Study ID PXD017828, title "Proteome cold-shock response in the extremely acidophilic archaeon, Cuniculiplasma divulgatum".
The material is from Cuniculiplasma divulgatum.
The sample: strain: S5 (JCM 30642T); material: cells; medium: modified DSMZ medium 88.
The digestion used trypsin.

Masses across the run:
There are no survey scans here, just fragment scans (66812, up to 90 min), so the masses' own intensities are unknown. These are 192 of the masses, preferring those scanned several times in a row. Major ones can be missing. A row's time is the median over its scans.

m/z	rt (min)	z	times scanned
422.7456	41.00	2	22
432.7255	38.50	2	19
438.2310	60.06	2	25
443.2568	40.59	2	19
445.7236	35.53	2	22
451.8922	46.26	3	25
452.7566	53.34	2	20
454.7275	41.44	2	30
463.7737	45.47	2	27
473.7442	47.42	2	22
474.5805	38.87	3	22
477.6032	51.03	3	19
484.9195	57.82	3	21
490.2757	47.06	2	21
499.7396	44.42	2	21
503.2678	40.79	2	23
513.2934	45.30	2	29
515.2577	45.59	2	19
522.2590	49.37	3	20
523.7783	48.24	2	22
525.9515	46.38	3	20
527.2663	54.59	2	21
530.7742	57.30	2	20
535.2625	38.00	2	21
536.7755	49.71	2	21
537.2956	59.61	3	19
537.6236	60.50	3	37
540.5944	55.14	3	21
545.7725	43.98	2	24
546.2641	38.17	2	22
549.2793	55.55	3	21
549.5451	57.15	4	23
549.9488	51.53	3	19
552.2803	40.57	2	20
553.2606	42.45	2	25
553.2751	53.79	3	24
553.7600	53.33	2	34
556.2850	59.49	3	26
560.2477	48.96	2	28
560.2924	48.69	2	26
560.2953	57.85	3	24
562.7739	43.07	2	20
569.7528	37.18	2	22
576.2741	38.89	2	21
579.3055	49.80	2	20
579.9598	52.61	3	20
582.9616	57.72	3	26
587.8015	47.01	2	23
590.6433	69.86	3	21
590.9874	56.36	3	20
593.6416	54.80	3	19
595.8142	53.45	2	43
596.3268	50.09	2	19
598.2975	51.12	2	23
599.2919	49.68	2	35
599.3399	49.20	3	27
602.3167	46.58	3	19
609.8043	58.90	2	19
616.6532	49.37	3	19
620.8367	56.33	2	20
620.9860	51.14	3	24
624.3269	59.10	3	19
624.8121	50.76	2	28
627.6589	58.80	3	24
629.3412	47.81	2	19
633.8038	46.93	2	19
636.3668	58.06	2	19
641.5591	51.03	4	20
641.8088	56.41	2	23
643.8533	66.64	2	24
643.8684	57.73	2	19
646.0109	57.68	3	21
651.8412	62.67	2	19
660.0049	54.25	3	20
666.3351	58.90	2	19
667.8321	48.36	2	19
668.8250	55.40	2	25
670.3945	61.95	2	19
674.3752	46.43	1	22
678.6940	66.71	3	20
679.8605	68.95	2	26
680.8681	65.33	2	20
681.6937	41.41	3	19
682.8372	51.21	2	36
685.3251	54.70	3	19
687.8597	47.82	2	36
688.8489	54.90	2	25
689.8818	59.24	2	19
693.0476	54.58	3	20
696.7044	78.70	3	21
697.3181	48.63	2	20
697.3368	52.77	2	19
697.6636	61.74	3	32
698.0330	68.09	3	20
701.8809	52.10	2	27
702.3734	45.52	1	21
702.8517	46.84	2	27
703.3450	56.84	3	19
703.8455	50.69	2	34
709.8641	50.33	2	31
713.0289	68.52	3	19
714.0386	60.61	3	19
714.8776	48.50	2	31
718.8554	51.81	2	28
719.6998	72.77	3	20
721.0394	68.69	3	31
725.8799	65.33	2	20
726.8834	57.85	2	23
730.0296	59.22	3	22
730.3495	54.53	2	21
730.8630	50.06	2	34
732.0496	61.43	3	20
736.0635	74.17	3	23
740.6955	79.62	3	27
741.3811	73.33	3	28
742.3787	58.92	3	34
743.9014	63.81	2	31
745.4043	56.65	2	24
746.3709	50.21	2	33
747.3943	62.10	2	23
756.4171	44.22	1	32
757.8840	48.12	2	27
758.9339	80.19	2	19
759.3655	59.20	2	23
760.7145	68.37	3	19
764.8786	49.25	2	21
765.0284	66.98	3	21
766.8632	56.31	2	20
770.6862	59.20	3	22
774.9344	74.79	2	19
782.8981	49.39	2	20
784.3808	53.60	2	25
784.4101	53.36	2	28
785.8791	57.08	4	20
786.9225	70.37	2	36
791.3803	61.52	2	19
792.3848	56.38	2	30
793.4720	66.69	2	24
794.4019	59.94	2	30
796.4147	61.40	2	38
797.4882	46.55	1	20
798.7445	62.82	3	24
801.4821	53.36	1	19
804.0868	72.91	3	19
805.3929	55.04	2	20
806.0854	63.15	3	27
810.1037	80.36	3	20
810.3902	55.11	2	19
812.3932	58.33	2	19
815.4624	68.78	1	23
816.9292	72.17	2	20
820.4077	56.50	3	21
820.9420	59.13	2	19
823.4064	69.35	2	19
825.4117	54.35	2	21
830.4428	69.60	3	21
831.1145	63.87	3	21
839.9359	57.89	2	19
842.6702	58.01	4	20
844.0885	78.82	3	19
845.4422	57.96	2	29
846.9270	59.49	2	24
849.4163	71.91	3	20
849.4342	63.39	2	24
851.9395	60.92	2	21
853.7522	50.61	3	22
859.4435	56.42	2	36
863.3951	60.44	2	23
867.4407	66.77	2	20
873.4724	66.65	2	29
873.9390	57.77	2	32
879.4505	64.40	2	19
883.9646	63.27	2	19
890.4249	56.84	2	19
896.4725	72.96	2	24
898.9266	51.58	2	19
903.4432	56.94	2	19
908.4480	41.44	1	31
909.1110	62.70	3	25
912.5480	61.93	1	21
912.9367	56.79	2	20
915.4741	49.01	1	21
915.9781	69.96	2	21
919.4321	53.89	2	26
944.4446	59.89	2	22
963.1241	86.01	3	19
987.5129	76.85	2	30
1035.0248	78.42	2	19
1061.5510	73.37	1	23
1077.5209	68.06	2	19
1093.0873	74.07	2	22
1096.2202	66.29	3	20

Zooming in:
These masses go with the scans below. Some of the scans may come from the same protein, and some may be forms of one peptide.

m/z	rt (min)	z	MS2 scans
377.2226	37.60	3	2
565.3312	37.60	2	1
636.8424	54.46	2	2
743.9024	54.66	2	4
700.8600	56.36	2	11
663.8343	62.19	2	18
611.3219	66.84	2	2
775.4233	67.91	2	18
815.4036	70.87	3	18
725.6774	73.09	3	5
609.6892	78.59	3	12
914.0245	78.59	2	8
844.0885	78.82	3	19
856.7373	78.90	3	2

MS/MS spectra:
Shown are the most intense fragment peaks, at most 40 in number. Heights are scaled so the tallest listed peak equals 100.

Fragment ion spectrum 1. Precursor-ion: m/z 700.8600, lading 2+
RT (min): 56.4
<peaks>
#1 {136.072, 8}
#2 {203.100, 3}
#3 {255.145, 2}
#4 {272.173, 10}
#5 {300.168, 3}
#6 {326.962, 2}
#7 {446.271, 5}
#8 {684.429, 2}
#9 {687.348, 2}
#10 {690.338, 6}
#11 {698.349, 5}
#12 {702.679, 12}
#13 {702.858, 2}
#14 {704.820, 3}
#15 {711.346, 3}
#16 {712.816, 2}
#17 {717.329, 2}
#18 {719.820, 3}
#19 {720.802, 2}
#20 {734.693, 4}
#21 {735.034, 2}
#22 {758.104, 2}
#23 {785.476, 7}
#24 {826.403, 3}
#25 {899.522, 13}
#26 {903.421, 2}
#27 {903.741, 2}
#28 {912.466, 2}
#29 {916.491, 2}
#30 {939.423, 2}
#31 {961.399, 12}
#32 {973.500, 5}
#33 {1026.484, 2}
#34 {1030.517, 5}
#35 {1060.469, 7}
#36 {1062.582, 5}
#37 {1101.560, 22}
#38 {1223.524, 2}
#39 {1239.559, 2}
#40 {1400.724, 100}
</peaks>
Ion assignments:
y4	446.271
y6 +ED	690.338
y9 +PSV	973.500
y10 +G	1030.517
y11 +A	1101.560
b2 +WI	300.168
b10	1026.484
a2	272.173
precursor	1400.724
First choice: WIAGPSVEDAISR
ID confidence: near certain, 99%
Protein: Proline dehydrogenase (CPM_0426, A0A1N5T4Q9)

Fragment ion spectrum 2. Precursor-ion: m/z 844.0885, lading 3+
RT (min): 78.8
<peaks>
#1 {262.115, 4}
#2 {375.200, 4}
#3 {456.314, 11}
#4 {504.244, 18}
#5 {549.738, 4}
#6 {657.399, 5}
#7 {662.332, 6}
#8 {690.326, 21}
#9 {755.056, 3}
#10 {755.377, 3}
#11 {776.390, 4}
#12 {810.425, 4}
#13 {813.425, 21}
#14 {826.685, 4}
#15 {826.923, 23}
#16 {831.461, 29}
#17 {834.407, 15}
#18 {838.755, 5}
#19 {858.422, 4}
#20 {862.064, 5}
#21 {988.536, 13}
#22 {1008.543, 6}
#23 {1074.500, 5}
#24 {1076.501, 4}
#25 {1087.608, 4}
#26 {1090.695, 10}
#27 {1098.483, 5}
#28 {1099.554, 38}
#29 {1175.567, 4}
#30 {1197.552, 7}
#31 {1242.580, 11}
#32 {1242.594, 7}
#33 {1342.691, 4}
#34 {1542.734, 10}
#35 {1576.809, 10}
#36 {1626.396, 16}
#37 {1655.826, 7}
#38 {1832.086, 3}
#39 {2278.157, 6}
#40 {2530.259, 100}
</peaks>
Ion assignments:
y7	858.422
y9 +DT	1074.500
y11 +PA	1242.580
y14 +VSN	1542.734
y15 +I	1655.826
b7	776.390
b9 +VI	988.536
b10 +V	1087.608
precursor	2530.259
First choice: YSPESVIVIVSNPADTMAYAFQK
ID confidence: very likely, 90%
Protein: Malate dehydrogenase (CPM_0403, A0A1N5T270)

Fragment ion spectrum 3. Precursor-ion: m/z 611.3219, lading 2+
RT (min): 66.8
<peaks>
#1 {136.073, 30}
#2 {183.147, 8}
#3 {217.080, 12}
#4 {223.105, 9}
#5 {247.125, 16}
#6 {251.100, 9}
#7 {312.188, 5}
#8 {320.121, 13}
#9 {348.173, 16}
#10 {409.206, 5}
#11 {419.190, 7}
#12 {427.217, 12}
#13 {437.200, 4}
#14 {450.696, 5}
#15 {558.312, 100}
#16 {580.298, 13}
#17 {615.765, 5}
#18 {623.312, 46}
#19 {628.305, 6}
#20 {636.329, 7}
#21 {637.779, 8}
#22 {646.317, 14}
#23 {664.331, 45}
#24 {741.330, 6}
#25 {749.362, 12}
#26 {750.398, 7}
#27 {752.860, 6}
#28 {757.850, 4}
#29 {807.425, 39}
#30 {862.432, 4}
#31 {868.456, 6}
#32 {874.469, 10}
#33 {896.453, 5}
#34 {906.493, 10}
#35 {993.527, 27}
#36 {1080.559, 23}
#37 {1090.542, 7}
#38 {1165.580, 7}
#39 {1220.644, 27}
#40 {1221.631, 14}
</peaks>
Ion assignments:
y2 +DL	247.125
y3 +T	348.173
y5 +PI	558.312
b2 +YS	251.100
b4 +SV	437.200
b7 +GGI	664.331
b9 +PI	874.469
b11 +TD	1090.542
b3-18	320.121
b4-18	419.190
b7-18	646.317
a2	223.105
a4	409.206
a7	636.329
precursor	1221.631
int. TD	217.080
int. PIT	312.188
int. PITD	427.217
immonium Y	136.073
First choice: YSSVGGIPITDL
ID confidence: near certain, 99%
Protein: Malate dehydrogenase (CPM_0403, A0A1N5T270)

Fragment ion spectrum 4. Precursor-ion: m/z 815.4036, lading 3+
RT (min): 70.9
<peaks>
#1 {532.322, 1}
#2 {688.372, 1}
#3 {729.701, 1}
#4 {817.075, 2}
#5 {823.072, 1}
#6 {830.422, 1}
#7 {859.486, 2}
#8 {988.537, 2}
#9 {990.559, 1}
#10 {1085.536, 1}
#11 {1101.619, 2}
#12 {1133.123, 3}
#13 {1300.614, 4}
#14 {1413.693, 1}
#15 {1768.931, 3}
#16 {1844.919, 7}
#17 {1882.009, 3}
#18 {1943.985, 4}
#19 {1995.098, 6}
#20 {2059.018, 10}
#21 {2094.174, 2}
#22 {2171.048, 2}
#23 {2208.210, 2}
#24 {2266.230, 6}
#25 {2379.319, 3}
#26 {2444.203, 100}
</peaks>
Ion assignments:
y4	532.322
y12	1300.614
y13 +I	1413.693
y15^2 +FV	830.422
y17 +NA	1844.919
y18 +V	1943.985
y19 +D	2059.018
y20^3 +Q	729.701
y20-17^2	1085.536
precursor	2444.203
First choice: ASVQDVNAFVIGGHGDDMVPFIR
ID confidence: very likely, 90%
Protein: Malate dehydrogenase (CPM_0403, A0A1N5T270)

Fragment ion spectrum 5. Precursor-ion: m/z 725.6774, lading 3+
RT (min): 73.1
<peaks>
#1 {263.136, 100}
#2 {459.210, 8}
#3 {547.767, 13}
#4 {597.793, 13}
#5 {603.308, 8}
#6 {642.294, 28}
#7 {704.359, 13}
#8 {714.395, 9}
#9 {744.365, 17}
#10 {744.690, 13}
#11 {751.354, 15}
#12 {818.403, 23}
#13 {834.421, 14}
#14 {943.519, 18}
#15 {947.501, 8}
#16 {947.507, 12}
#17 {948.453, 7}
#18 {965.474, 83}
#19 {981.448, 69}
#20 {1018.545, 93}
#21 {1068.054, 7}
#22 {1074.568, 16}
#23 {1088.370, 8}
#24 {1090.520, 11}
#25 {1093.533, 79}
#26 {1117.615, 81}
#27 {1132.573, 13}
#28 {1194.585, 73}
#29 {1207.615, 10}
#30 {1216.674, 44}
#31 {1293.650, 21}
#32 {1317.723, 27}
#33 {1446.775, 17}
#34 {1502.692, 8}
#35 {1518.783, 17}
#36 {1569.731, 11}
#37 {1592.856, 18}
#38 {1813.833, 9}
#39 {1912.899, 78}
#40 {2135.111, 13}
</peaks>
Ion assignments: no assignments
First choice: no confident match

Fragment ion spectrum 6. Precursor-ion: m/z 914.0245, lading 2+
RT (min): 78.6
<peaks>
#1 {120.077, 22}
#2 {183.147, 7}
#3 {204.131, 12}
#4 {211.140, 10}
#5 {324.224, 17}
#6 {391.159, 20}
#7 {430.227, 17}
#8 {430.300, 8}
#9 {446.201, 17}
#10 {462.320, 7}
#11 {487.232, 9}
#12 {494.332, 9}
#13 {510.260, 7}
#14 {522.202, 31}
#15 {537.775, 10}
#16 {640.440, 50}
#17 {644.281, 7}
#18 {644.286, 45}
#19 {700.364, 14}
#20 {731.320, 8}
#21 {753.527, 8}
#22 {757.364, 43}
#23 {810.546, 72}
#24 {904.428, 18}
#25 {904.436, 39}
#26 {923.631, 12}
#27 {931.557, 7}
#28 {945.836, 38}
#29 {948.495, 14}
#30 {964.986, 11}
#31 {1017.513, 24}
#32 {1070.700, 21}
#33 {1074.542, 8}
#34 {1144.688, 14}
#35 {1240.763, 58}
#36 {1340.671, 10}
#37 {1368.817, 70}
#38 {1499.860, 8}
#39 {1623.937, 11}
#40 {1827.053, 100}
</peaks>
Ion assignments:
y2 +GK	204.131
y4 +LI	430.300
y6 +PI	640.440
y7 +L	753.527
y8 +G	810.546
y9 +I	923.631
y9^2	462.320
y10 +F	1070.700
b6	644.281
b7 +L	757.364
b8 +F	904.428
b9 +I	1017.513
b10 +G	1074.542
b10^2	537.775
b15	1623.937
precursor	1827.053
int. PILIG	494.332
First choice: HYSAQGLFIGLPILIGK
ID confidence: near certain, 99%
Protein: Malate dehydrogenase (CPM_0403, A0A1N5T270)

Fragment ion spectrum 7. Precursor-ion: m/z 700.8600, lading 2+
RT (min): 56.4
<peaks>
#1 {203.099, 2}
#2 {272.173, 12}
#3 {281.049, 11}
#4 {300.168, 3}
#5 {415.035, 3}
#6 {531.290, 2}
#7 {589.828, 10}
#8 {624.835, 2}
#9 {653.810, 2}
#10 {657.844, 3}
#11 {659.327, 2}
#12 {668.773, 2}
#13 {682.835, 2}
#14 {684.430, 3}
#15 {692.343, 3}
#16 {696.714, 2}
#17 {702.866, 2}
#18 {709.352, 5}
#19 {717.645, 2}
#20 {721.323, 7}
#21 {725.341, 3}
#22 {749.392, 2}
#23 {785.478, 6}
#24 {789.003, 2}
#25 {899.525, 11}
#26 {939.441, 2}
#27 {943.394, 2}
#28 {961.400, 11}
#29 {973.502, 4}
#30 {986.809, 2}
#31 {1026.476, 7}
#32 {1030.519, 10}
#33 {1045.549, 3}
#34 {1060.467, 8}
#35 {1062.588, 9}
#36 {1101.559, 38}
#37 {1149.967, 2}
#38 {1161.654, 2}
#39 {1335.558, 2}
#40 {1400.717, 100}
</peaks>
The same precursor as scan 1 and at about the same time. Recurring here: that scan's b2, b10, y9, y10 and y11.
Ion assignments:
y9	973.502
y10 +G	1030.519
y11 +A	1101.559
b2 +WI	300.168
b10	1026.476
a2	272.173
precursor-17^2	692.343
precursor	1400.717
First choice: WIAGPSVEDAISR
ID confidence: very likely, 90%
Protein: Proline dehydrogenase (CPM_0426, A0A1N5T4Q9)

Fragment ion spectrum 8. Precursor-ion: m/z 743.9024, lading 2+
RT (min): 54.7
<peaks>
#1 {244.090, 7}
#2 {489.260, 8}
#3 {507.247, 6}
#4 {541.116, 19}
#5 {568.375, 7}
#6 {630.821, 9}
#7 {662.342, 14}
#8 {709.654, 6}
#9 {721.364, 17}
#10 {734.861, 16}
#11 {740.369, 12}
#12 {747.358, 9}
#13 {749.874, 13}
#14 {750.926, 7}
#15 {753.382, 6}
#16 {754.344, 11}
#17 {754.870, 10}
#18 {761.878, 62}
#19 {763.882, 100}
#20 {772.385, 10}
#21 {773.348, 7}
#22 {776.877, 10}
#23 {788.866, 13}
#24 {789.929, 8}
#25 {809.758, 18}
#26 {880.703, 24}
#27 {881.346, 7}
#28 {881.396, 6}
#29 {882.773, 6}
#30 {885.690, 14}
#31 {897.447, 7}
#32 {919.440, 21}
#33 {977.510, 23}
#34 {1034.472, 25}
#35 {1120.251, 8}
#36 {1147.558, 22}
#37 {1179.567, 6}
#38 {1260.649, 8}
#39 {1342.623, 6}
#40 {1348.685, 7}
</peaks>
Ion assignments:
y8	919.440
y9 +D	1034.472
y10 +I	1147.558
y11 +I	1260.649
y11^2	630.821
b5	568.375
First choice: LLIIDPTQSEETK
ID confidence: very likely, 90%
Protein: Bifunctional protein FolD (folD, A0A1N5TVL6)

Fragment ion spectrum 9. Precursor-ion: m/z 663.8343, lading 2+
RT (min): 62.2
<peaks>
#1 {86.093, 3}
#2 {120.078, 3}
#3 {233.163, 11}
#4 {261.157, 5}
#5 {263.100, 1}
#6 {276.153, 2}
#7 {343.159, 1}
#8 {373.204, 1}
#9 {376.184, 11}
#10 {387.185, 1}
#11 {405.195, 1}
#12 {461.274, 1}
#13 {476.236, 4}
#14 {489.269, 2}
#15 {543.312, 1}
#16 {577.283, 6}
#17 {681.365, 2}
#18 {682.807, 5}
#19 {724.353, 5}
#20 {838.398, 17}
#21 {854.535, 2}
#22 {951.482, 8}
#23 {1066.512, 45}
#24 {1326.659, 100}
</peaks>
Ion assignments:
y2 +EK	276.153
y3 +E	405.195
y4 +A	476.236
y5 +T	577.283
y6 +F	724.353
y7 +N	838.398
y8 +I	951.482
y9 +D	1066.512
b2 +IF	261.157
b3 +D	376.184
b4 +I	489.269
y3-18	387.185
a2	233.163
a4	461.274
precursor	1326.659
int. DIN	343.159
First choice: IFDINFTAEEK
ID confidence: near certain, 99%
Protein: Malate dehydrogenase (CPM_0403, A0A1N5T270)

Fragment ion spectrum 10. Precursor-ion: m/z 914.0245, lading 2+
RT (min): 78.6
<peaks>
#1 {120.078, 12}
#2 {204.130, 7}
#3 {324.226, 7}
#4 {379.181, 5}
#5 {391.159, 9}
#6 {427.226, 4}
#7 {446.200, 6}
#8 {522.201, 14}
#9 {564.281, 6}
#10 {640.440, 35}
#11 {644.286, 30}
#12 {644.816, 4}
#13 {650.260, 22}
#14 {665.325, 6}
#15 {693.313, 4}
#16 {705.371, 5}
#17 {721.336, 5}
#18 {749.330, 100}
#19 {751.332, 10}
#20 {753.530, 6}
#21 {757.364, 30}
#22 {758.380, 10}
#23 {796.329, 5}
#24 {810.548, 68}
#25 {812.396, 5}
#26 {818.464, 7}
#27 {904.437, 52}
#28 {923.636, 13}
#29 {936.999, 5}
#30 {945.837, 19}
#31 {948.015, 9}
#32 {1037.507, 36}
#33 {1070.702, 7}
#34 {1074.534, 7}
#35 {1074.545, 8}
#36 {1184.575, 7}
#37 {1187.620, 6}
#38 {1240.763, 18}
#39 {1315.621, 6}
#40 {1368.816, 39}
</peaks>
The same precursor as scan 6 and at about the same time. Shared peaks include scan 6's b8, b10, y2, y6, y7, y8, y9 and y10.
Ion assignments:
y2 +GK	204.130
y6	640.440
y7 +L	753.530
y8 +G	810.548
y9 +I	923.636
y10 +F	1070.702
b6	644.286
b7 +L	757.364
b8 +F	904.437
b10 +IG	1074.534
b11 +L	1187.620
immonium F	120.078
First choice: HYSAQGLFIGLPILIGK
ID confidence: very likely, 90%
Protein: Malate dehydrogenase (CPM_0403, A0A1N5T270)

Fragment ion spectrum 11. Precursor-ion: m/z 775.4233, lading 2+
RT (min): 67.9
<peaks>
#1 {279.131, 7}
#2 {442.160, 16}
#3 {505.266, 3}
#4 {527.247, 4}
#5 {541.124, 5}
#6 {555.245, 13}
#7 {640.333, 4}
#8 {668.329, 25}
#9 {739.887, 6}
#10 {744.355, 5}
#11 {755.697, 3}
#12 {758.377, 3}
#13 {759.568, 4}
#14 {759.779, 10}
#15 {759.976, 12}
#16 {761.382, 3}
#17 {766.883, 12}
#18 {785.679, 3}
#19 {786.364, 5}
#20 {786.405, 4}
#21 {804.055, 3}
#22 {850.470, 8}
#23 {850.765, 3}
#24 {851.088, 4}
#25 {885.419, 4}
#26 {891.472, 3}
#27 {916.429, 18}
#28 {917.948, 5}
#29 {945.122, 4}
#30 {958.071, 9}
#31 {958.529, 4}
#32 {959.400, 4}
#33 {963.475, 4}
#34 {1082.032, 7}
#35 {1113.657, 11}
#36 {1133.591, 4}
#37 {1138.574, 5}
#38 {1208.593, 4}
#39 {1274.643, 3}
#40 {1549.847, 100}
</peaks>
Ion assignments:
y11	1113.657
b8	761.382
precursor	1549.847
First choice: YSSVGGIPITDLLSK
ID confidence: toss-up, 60%
Other candidates: something else (toss-up, 40%)
Protein: Malate dehydrogenase (CPM_0403, A0A1N5T270), if the peptide is right

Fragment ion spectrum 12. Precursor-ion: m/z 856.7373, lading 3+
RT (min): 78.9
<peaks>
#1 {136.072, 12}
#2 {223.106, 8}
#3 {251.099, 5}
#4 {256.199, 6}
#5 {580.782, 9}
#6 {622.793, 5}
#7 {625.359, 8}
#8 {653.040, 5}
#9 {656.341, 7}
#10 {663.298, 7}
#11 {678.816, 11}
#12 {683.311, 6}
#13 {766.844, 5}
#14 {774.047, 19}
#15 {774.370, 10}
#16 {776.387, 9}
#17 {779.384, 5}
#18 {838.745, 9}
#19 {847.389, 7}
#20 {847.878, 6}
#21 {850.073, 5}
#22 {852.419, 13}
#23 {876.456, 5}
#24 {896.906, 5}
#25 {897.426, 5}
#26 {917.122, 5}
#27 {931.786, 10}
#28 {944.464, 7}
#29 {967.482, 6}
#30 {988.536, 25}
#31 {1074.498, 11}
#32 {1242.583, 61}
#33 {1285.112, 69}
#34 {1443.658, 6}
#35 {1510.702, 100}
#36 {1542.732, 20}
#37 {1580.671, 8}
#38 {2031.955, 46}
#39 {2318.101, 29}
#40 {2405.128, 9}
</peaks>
Ion assignments: no assignments
First choice: unknown

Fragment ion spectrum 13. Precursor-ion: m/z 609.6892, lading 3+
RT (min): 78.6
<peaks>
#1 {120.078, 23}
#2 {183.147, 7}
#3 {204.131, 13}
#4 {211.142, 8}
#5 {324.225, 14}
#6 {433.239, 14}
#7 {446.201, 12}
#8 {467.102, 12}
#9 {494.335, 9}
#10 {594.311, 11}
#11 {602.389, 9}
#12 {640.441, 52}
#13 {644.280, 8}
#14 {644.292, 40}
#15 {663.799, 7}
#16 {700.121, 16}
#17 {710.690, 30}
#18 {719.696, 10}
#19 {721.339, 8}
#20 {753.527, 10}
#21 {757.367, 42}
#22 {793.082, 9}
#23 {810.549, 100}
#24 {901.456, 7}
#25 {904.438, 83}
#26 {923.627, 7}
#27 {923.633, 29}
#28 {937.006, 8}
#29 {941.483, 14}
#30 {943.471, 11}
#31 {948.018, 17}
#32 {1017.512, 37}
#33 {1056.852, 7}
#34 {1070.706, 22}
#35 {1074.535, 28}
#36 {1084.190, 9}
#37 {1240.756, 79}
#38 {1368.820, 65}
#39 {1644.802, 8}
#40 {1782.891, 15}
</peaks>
The same neutral mass as scan 6, in a different charge state and at about the same time. Shared peaks include scan 6's b9, b10, y2, y6, y7, y8, y9 and y10.
Ion assignments:
y2 +GK	204.131
y6	640.441
y7 +L	753.527
y8 +G	810.549
y9 +I	923.627
y10 +F	1070.706
b6	644.280
b7 +L	757.367
b8 +F	904.438
b9 +I	1017.512
b10 +G	1074.535
b11^2 +L	594.311
int. PILIG	494.335
immonium F	120.078
First choice: HYSAQGLFIGLPILIGK
ID confidence: very likely, 90%
Protein: Malate dehydrogenase (CPM_0403, A0A1N5T270)

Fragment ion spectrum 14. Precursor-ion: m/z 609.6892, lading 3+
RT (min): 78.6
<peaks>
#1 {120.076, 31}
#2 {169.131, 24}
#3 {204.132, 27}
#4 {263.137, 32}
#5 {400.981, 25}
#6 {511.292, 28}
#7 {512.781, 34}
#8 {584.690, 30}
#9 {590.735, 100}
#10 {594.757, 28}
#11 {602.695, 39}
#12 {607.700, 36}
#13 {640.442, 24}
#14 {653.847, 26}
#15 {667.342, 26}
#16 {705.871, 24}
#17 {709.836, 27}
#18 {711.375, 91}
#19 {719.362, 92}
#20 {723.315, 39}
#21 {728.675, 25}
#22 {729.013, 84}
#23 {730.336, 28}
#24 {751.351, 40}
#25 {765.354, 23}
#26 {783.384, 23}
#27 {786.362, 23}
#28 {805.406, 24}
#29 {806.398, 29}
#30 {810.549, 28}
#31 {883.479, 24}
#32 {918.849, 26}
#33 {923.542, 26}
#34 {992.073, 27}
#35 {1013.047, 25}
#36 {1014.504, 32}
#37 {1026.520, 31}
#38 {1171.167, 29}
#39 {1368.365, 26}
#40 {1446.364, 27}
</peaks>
The same precursor as scan 13 and at about the same time. Shared peaks include scan 13's y2, y6 and y8.
Ion assignments:
y2 +GK	204.132
y6	640.442
y8 +GL	810.549
First choice: HYSAQGLFIGLPILIGK
ID confidence: toss-up, 60%
Other candidates: something else (toss-up, 40%)
Protein: Malate dehydrogenase (CPM_0403, A0A1N5T270), if the peptide is right

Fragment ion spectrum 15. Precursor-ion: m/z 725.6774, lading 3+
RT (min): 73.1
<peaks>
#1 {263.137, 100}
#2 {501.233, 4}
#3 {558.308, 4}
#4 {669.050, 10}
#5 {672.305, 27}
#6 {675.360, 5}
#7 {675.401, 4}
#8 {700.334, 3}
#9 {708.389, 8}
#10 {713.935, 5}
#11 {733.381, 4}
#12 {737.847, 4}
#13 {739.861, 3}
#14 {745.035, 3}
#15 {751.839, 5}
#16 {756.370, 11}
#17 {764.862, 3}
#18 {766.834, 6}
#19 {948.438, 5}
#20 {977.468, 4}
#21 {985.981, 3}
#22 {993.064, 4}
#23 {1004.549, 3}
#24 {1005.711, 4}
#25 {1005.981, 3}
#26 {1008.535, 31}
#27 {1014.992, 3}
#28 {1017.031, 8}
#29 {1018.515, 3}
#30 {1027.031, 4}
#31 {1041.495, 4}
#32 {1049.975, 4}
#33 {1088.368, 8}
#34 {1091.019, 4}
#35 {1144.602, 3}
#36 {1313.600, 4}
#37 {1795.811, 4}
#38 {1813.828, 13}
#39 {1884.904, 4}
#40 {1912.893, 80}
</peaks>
Ion assignments: no assignments
First choice: no reliable match

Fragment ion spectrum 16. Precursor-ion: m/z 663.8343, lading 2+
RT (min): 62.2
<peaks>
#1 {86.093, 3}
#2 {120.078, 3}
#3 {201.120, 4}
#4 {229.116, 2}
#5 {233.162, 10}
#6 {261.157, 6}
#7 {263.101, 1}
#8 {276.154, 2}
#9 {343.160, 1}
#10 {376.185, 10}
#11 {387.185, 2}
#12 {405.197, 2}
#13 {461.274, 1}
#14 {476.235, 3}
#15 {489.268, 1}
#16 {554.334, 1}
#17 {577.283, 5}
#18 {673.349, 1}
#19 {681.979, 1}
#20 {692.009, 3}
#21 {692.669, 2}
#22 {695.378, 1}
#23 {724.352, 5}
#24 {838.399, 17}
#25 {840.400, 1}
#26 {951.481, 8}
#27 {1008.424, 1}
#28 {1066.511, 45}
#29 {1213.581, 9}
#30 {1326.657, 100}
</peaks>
The same precursor as scan 9 and at about the same time. The peaks in common include scan 9's y2, y3, y4, y5, y6, y7, y8 and y9.
Ion assignments:
y2 +EK	276.154
y3 +E	405.197
y4 +A	476.235
y5 +T	577.283
y6 +F	724.352
y7 +N	838.399
y8 +I	951.481
y9 +D	1066.511
y10 +F	1213.581
b2 +IF	261.157
b3 +D	376.185
b4 +I	489.268
y3-18	387.185
a2	233.162
a4	461.274
precursor	1326.657
int. DI	229.116
int. FD	263.101
int. DIN	343.160
First choice: IFDINFTAEEK
ID confidence: near certain, 99%
Protein: Malate dehydrogenase (CPM_0403, A0A1N5T270)

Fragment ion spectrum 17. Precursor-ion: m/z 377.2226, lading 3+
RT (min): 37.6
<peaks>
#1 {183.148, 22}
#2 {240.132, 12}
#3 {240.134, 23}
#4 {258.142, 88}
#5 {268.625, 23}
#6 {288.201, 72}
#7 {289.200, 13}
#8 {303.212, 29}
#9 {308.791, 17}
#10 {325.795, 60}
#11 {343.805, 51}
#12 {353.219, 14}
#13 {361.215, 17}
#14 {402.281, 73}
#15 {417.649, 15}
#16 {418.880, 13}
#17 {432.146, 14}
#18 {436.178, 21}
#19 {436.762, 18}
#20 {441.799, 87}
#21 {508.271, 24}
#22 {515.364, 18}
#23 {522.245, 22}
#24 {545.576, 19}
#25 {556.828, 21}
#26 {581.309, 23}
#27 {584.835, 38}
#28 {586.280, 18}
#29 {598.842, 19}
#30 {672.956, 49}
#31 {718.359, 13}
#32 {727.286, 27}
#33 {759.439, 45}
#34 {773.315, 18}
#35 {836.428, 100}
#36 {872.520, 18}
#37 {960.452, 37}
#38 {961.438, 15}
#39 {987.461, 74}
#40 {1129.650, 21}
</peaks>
Ion assignments:
y2 +KR	303.212
y3 +V	402.281
y4 +I	515.364
y6 +DE	759.439
y7 +I	872.520
y7^2	436.762
b2 +EK	258.142
b2-18	240.134
b3-18	353.219
precursor	1129.650
First choice: EKIDEIVKR
ID confidence: near certain, 99%
Protein: Malate dehydrogenase (CPM_0403, A0A1N5T270)

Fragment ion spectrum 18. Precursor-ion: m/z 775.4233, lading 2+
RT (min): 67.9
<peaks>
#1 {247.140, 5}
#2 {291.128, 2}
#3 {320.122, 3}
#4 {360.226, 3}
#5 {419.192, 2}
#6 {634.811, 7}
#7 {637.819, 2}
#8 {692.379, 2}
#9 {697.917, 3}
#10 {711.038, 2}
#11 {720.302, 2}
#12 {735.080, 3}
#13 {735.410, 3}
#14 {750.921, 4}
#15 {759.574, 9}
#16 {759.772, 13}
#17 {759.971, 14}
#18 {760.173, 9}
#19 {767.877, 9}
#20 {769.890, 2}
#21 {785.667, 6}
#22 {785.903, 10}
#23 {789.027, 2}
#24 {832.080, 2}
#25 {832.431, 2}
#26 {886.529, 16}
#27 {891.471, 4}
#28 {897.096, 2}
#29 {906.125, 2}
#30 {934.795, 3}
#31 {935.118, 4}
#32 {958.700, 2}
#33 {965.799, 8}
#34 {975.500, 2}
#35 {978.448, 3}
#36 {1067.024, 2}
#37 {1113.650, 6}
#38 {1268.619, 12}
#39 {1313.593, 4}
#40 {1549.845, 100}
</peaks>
Ion assignments:
y8	886.529
y11 +GGI	1113.650
b10	975.500
b3-18	320.122
b4-18	419.192
precursor	1549.845
First choice: YSSVGGIPITDLLSK
ID confidence: toss-up, 60%
Other candidates: something else (toss-up, 40%)
Protein: Malate dehydrogenase (CPM_0403, A0A1N5T270), if the peptide is right

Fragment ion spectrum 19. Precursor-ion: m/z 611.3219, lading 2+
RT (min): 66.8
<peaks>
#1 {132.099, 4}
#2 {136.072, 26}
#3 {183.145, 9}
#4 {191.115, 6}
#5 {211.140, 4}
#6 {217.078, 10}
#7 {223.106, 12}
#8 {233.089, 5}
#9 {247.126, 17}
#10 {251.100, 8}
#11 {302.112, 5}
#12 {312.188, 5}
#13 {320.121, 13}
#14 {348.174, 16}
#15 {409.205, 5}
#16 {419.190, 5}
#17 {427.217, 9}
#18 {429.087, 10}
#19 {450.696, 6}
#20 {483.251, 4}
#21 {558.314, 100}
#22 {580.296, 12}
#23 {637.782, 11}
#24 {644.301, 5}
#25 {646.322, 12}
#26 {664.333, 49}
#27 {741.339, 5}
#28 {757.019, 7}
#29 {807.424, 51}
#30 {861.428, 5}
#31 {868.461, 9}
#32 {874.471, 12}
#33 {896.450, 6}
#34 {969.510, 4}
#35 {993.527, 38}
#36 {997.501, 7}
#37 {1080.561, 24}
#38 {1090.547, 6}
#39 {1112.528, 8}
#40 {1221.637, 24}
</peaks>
Same precursor as scan 3 and at about the same time. Shared peaks include scan 3's b2, b7, b9, b11, y2, y3 and y5.
Ion assignments:
y1 +L	132.099
y2 +D	247.126
y3 +T	348.174
y5 +PI	558.314
b2 +YS	251.100
b7	664.333
b9 +PI	874.471
b11 +TD	1090.547
b2-18	233.089
b3-18	320.121
b4-18	419.190
b7-18	646.322
a2	223.106
precursor	1221.637
int. PIT	312.188
int. PITD	427.217
First choice: YSSVGGIPITDL
ID confidence: very likely, 85%
Other candidates: something else (long shot, 15%)
Protein: Malate dehydrogenase (CPM_0403, A0A1N5T270)

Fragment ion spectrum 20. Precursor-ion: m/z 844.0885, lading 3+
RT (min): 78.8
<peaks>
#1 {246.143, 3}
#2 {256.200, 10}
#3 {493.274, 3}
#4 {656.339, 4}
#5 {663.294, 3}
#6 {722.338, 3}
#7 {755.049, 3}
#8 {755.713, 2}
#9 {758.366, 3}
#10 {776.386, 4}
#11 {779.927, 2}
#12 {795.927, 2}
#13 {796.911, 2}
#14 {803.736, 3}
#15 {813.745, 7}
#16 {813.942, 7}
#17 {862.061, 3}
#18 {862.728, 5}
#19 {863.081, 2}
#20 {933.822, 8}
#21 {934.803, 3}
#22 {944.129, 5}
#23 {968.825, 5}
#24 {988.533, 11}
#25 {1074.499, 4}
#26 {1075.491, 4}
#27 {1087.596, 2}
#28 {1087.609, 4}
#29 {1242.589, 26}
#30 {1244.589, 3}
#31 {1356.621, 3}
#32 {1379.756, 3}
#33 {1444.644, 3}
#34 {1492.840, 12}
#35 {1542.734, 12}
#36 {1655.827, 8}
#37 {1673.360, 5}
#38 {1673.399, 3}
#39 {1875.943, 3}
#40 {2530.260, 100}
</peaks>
Same precursor as scan 2 and at about the same time. Shared peaks include scan 2's b7, b9, b10, y9, y11, y14 and y15.
Ion assignments:
y4	493.274
y5 +Y	656.339
y9	1074.499
y11 +PA	1242.589
y12 +N	1356.621
y13^2 +S	722.338
y14 +V	1542.734
y15 +I	1655.827
b6	663.294
b7 +I	776.386
b9 +VI	988.533
b10 +V	1087.609
b7-18	758.366
precursor	2530.260
First choice: YSPESVIVIVSNPADTMAYAFQK
ID confidence: very likely, 90%
Protein: Malate dehydrogenase (CPM_0403, A0A1N5T270)

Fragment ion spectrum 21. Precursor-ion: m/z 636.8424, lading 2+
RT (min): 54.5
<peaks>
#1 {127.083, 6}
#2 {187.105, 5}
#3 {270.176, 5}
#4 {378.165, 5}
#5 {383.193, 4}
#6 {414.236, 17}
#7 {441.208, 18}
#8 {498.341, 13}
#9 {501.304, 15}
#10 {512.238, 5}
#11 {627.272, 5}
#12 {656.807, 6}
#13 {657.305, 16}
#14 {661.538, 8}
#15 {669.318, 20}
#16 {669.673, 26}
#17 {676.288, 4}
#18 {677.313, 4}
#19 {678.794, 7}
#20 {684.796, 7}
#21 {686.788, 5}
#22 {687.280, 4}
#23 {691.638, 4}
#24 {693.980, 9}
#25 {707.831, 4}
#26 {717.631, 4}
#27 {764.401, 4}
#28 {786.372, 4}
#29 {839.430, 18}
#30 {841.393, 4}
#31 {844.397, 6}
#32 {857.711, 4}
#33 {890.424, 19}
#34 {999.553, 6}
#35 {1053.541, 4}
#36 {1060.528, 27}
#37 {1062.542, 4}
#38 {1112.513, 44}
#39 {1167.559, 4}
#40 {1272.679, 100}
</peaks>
Ion assignments:
y8	890.424
y10 +GI	1060.528
b3 +VLG	270.176
precursor	1272.679
First choice: VLGIDASEIAER
ID confidence: very likely, 90%
Protein: Predicted pyrophosphatase (CPM_1455, A0A1N5VPG6)

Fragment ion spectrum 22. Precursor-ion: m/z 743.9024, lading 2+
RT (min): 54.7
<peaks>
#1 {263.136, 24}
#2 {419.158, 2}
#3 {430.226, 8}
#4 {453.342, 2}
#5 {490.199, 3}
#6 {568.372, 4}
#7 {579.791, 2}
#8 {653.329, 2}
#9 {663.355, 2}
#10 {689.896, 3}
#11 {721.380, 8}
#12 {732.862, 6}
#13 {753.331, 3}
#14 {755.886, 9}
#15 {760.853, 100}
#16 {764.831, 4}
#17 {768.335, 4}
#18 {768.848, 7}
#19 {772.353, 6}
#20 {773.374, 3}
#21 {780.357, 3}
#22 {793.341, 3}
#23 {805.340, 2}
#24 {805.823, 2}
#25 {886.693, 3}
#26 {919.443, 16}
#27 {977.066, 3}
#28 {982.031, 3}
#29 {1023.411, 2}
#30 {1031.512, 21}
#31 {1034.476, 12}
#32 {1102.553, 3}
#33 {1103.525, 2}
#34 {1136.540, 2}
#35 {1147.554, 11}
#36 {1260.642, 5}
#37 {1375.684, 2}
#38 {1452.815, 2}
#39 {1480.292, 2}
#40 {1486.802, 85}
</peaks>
The same precursor as scan 8 and at about the same time. The peaks in common include that scan's b5, y8, y9, y10 and y11.
Ion assignments:
y8	919.443
y9 +D	1034.476
y10 +I	1147.554
y11 +I	1260.642
b4	453.342
b5 +D	568.372
precursor	1486.802
First choice: LLIIDPTQSEETK
ID confidence: very likely, 90%
Protein: Bifunctional protein FolD (folD, A0A1N5TVL6)

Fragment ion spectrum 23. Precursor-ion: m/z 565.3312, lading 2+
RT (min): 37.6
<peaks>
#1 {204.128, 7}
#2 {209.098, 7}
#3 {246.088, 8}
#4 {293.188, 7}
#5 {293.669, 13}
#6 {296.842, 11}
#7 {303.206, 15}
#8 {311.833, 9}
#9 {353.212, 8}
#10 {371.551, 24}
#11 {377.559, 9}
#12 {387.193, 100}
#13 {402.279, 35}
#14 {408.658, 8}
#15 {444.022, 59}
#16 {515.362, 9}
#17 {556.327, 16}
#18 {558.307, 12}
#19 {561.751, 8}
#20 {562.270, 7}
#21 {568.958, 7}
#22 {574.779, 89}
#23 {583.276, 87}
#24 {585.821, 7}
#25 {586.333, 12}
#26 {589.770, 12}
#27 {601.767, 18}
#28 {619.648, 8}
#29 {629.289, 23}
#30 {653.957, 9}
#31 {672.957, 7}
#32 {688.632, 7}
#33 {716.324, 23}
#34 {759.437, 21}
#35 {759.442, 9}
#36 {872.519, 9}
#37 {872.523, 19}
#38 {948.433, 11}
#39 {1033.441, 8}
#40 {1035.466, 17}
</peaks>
Same neutral mass as scan 17, in a different charge state and at about the same time. The peaks in common include that scan's y3, y4, y6 and y7.
Ion assignments:
y3 +VKR	402.279
y4 +I	515.362
y6 +DE	759.437
y7 +I	872.519
b3-18	353.212
precursor-18^2	556.327
First choice: EKIDEIVKR
ID confidence: very likely, 90%
Protein: Malate dehydrogenase (CPM_0403, A0A1N5T270)

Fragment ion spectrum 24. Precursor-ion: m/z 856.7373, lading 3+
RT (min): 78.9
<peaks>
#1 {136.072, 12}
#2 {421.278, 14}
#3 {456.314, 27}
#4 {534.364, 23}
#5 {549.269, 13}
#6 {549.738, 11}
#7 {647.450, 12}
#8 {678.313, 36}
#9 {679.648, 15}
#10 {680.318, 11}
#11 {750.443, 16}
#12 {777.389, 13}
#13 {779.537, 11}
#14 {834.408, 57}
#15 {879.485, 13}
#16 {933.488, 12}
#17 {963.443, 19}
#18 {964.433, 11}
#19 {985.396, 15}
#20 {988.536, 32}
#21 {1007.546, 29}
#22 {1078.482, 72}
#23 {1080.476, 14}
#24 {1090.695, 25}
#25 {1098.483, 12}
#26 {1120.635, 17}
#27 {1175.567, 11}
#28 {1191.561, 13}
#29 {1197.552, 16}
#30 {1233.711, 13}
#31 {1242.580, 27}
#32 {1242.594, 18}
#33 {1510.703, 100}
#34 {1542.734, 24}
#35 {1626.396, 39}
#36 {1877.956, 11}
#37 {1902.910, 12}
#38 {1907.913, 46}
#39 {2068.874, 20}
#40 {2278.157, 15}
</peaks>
Ion assignments: no assignments
First choice: not identified

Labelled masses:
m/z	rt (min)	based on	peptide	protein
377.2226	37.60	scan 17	EKIDEIVKR	Malate dehydrogenase (A0A1N5T270)
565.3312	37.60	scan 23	EKIDEIVKR	Malate dehydrogenase (A0A1N5T270)
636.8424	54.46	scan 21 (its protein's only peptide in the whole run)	VLGIDASEIAER	Predicted pyrophosphatase (A0A1N5VPG6) (rests on one peptide)
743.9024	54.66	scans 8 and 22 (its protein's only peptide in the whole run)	LLIIDPTQSEETK	folD (rests on one peptide)
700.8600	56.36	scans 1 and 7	WIAGPSVEDAISR	Proline dehydrogenase (A0A1N5T4Q9)
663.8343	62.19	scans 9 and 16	IFDINFTAEEK	Malate dehydrogenase (A0A1N5T270)
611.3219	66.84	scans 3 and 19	YSSVGGIPITDL	Malate dehydrogenase (A0A1N5T270)
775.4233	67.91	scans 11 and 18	YSSVGGIPITDLLSK (uncertain)	Malate dehydrogenase (A0A1N5T270), if the peptide is right
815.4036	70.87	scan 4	ASVQDVNAFVIGGHGDDMVPFIR	Malate dehydrogenase (A0A1N5T270)
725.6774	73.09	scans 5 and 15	unlabelled	-
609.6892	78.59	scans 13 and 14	HYSAQGLFIGLPILIGK	Malate dehydrogenase (A0A1N5T270)
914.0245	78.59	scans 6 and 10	HYSAQGLFIGLPILIGK	Malate dehydrogenase (A0A1N5T270)
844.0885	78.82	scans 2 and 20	YSPESVIVIVSNPADTMAYAFQK	Malate dehydrogenase (A0A1N5T270)
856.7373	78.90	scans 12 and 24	unlabelled	-

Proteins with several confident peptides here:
- Scans 2, 3, 4, 6, 9, 10, 13, 16, 17, 19, 20 and 23: 6 peptides of Malate dehydrogenase (CPM_0403, A0A1N5T270). These scans cover residues 114-136, 167-201, 205-213, 266-282 and 288-298 of its 322 residues. Scans 11, 14 and 18 may belong here too.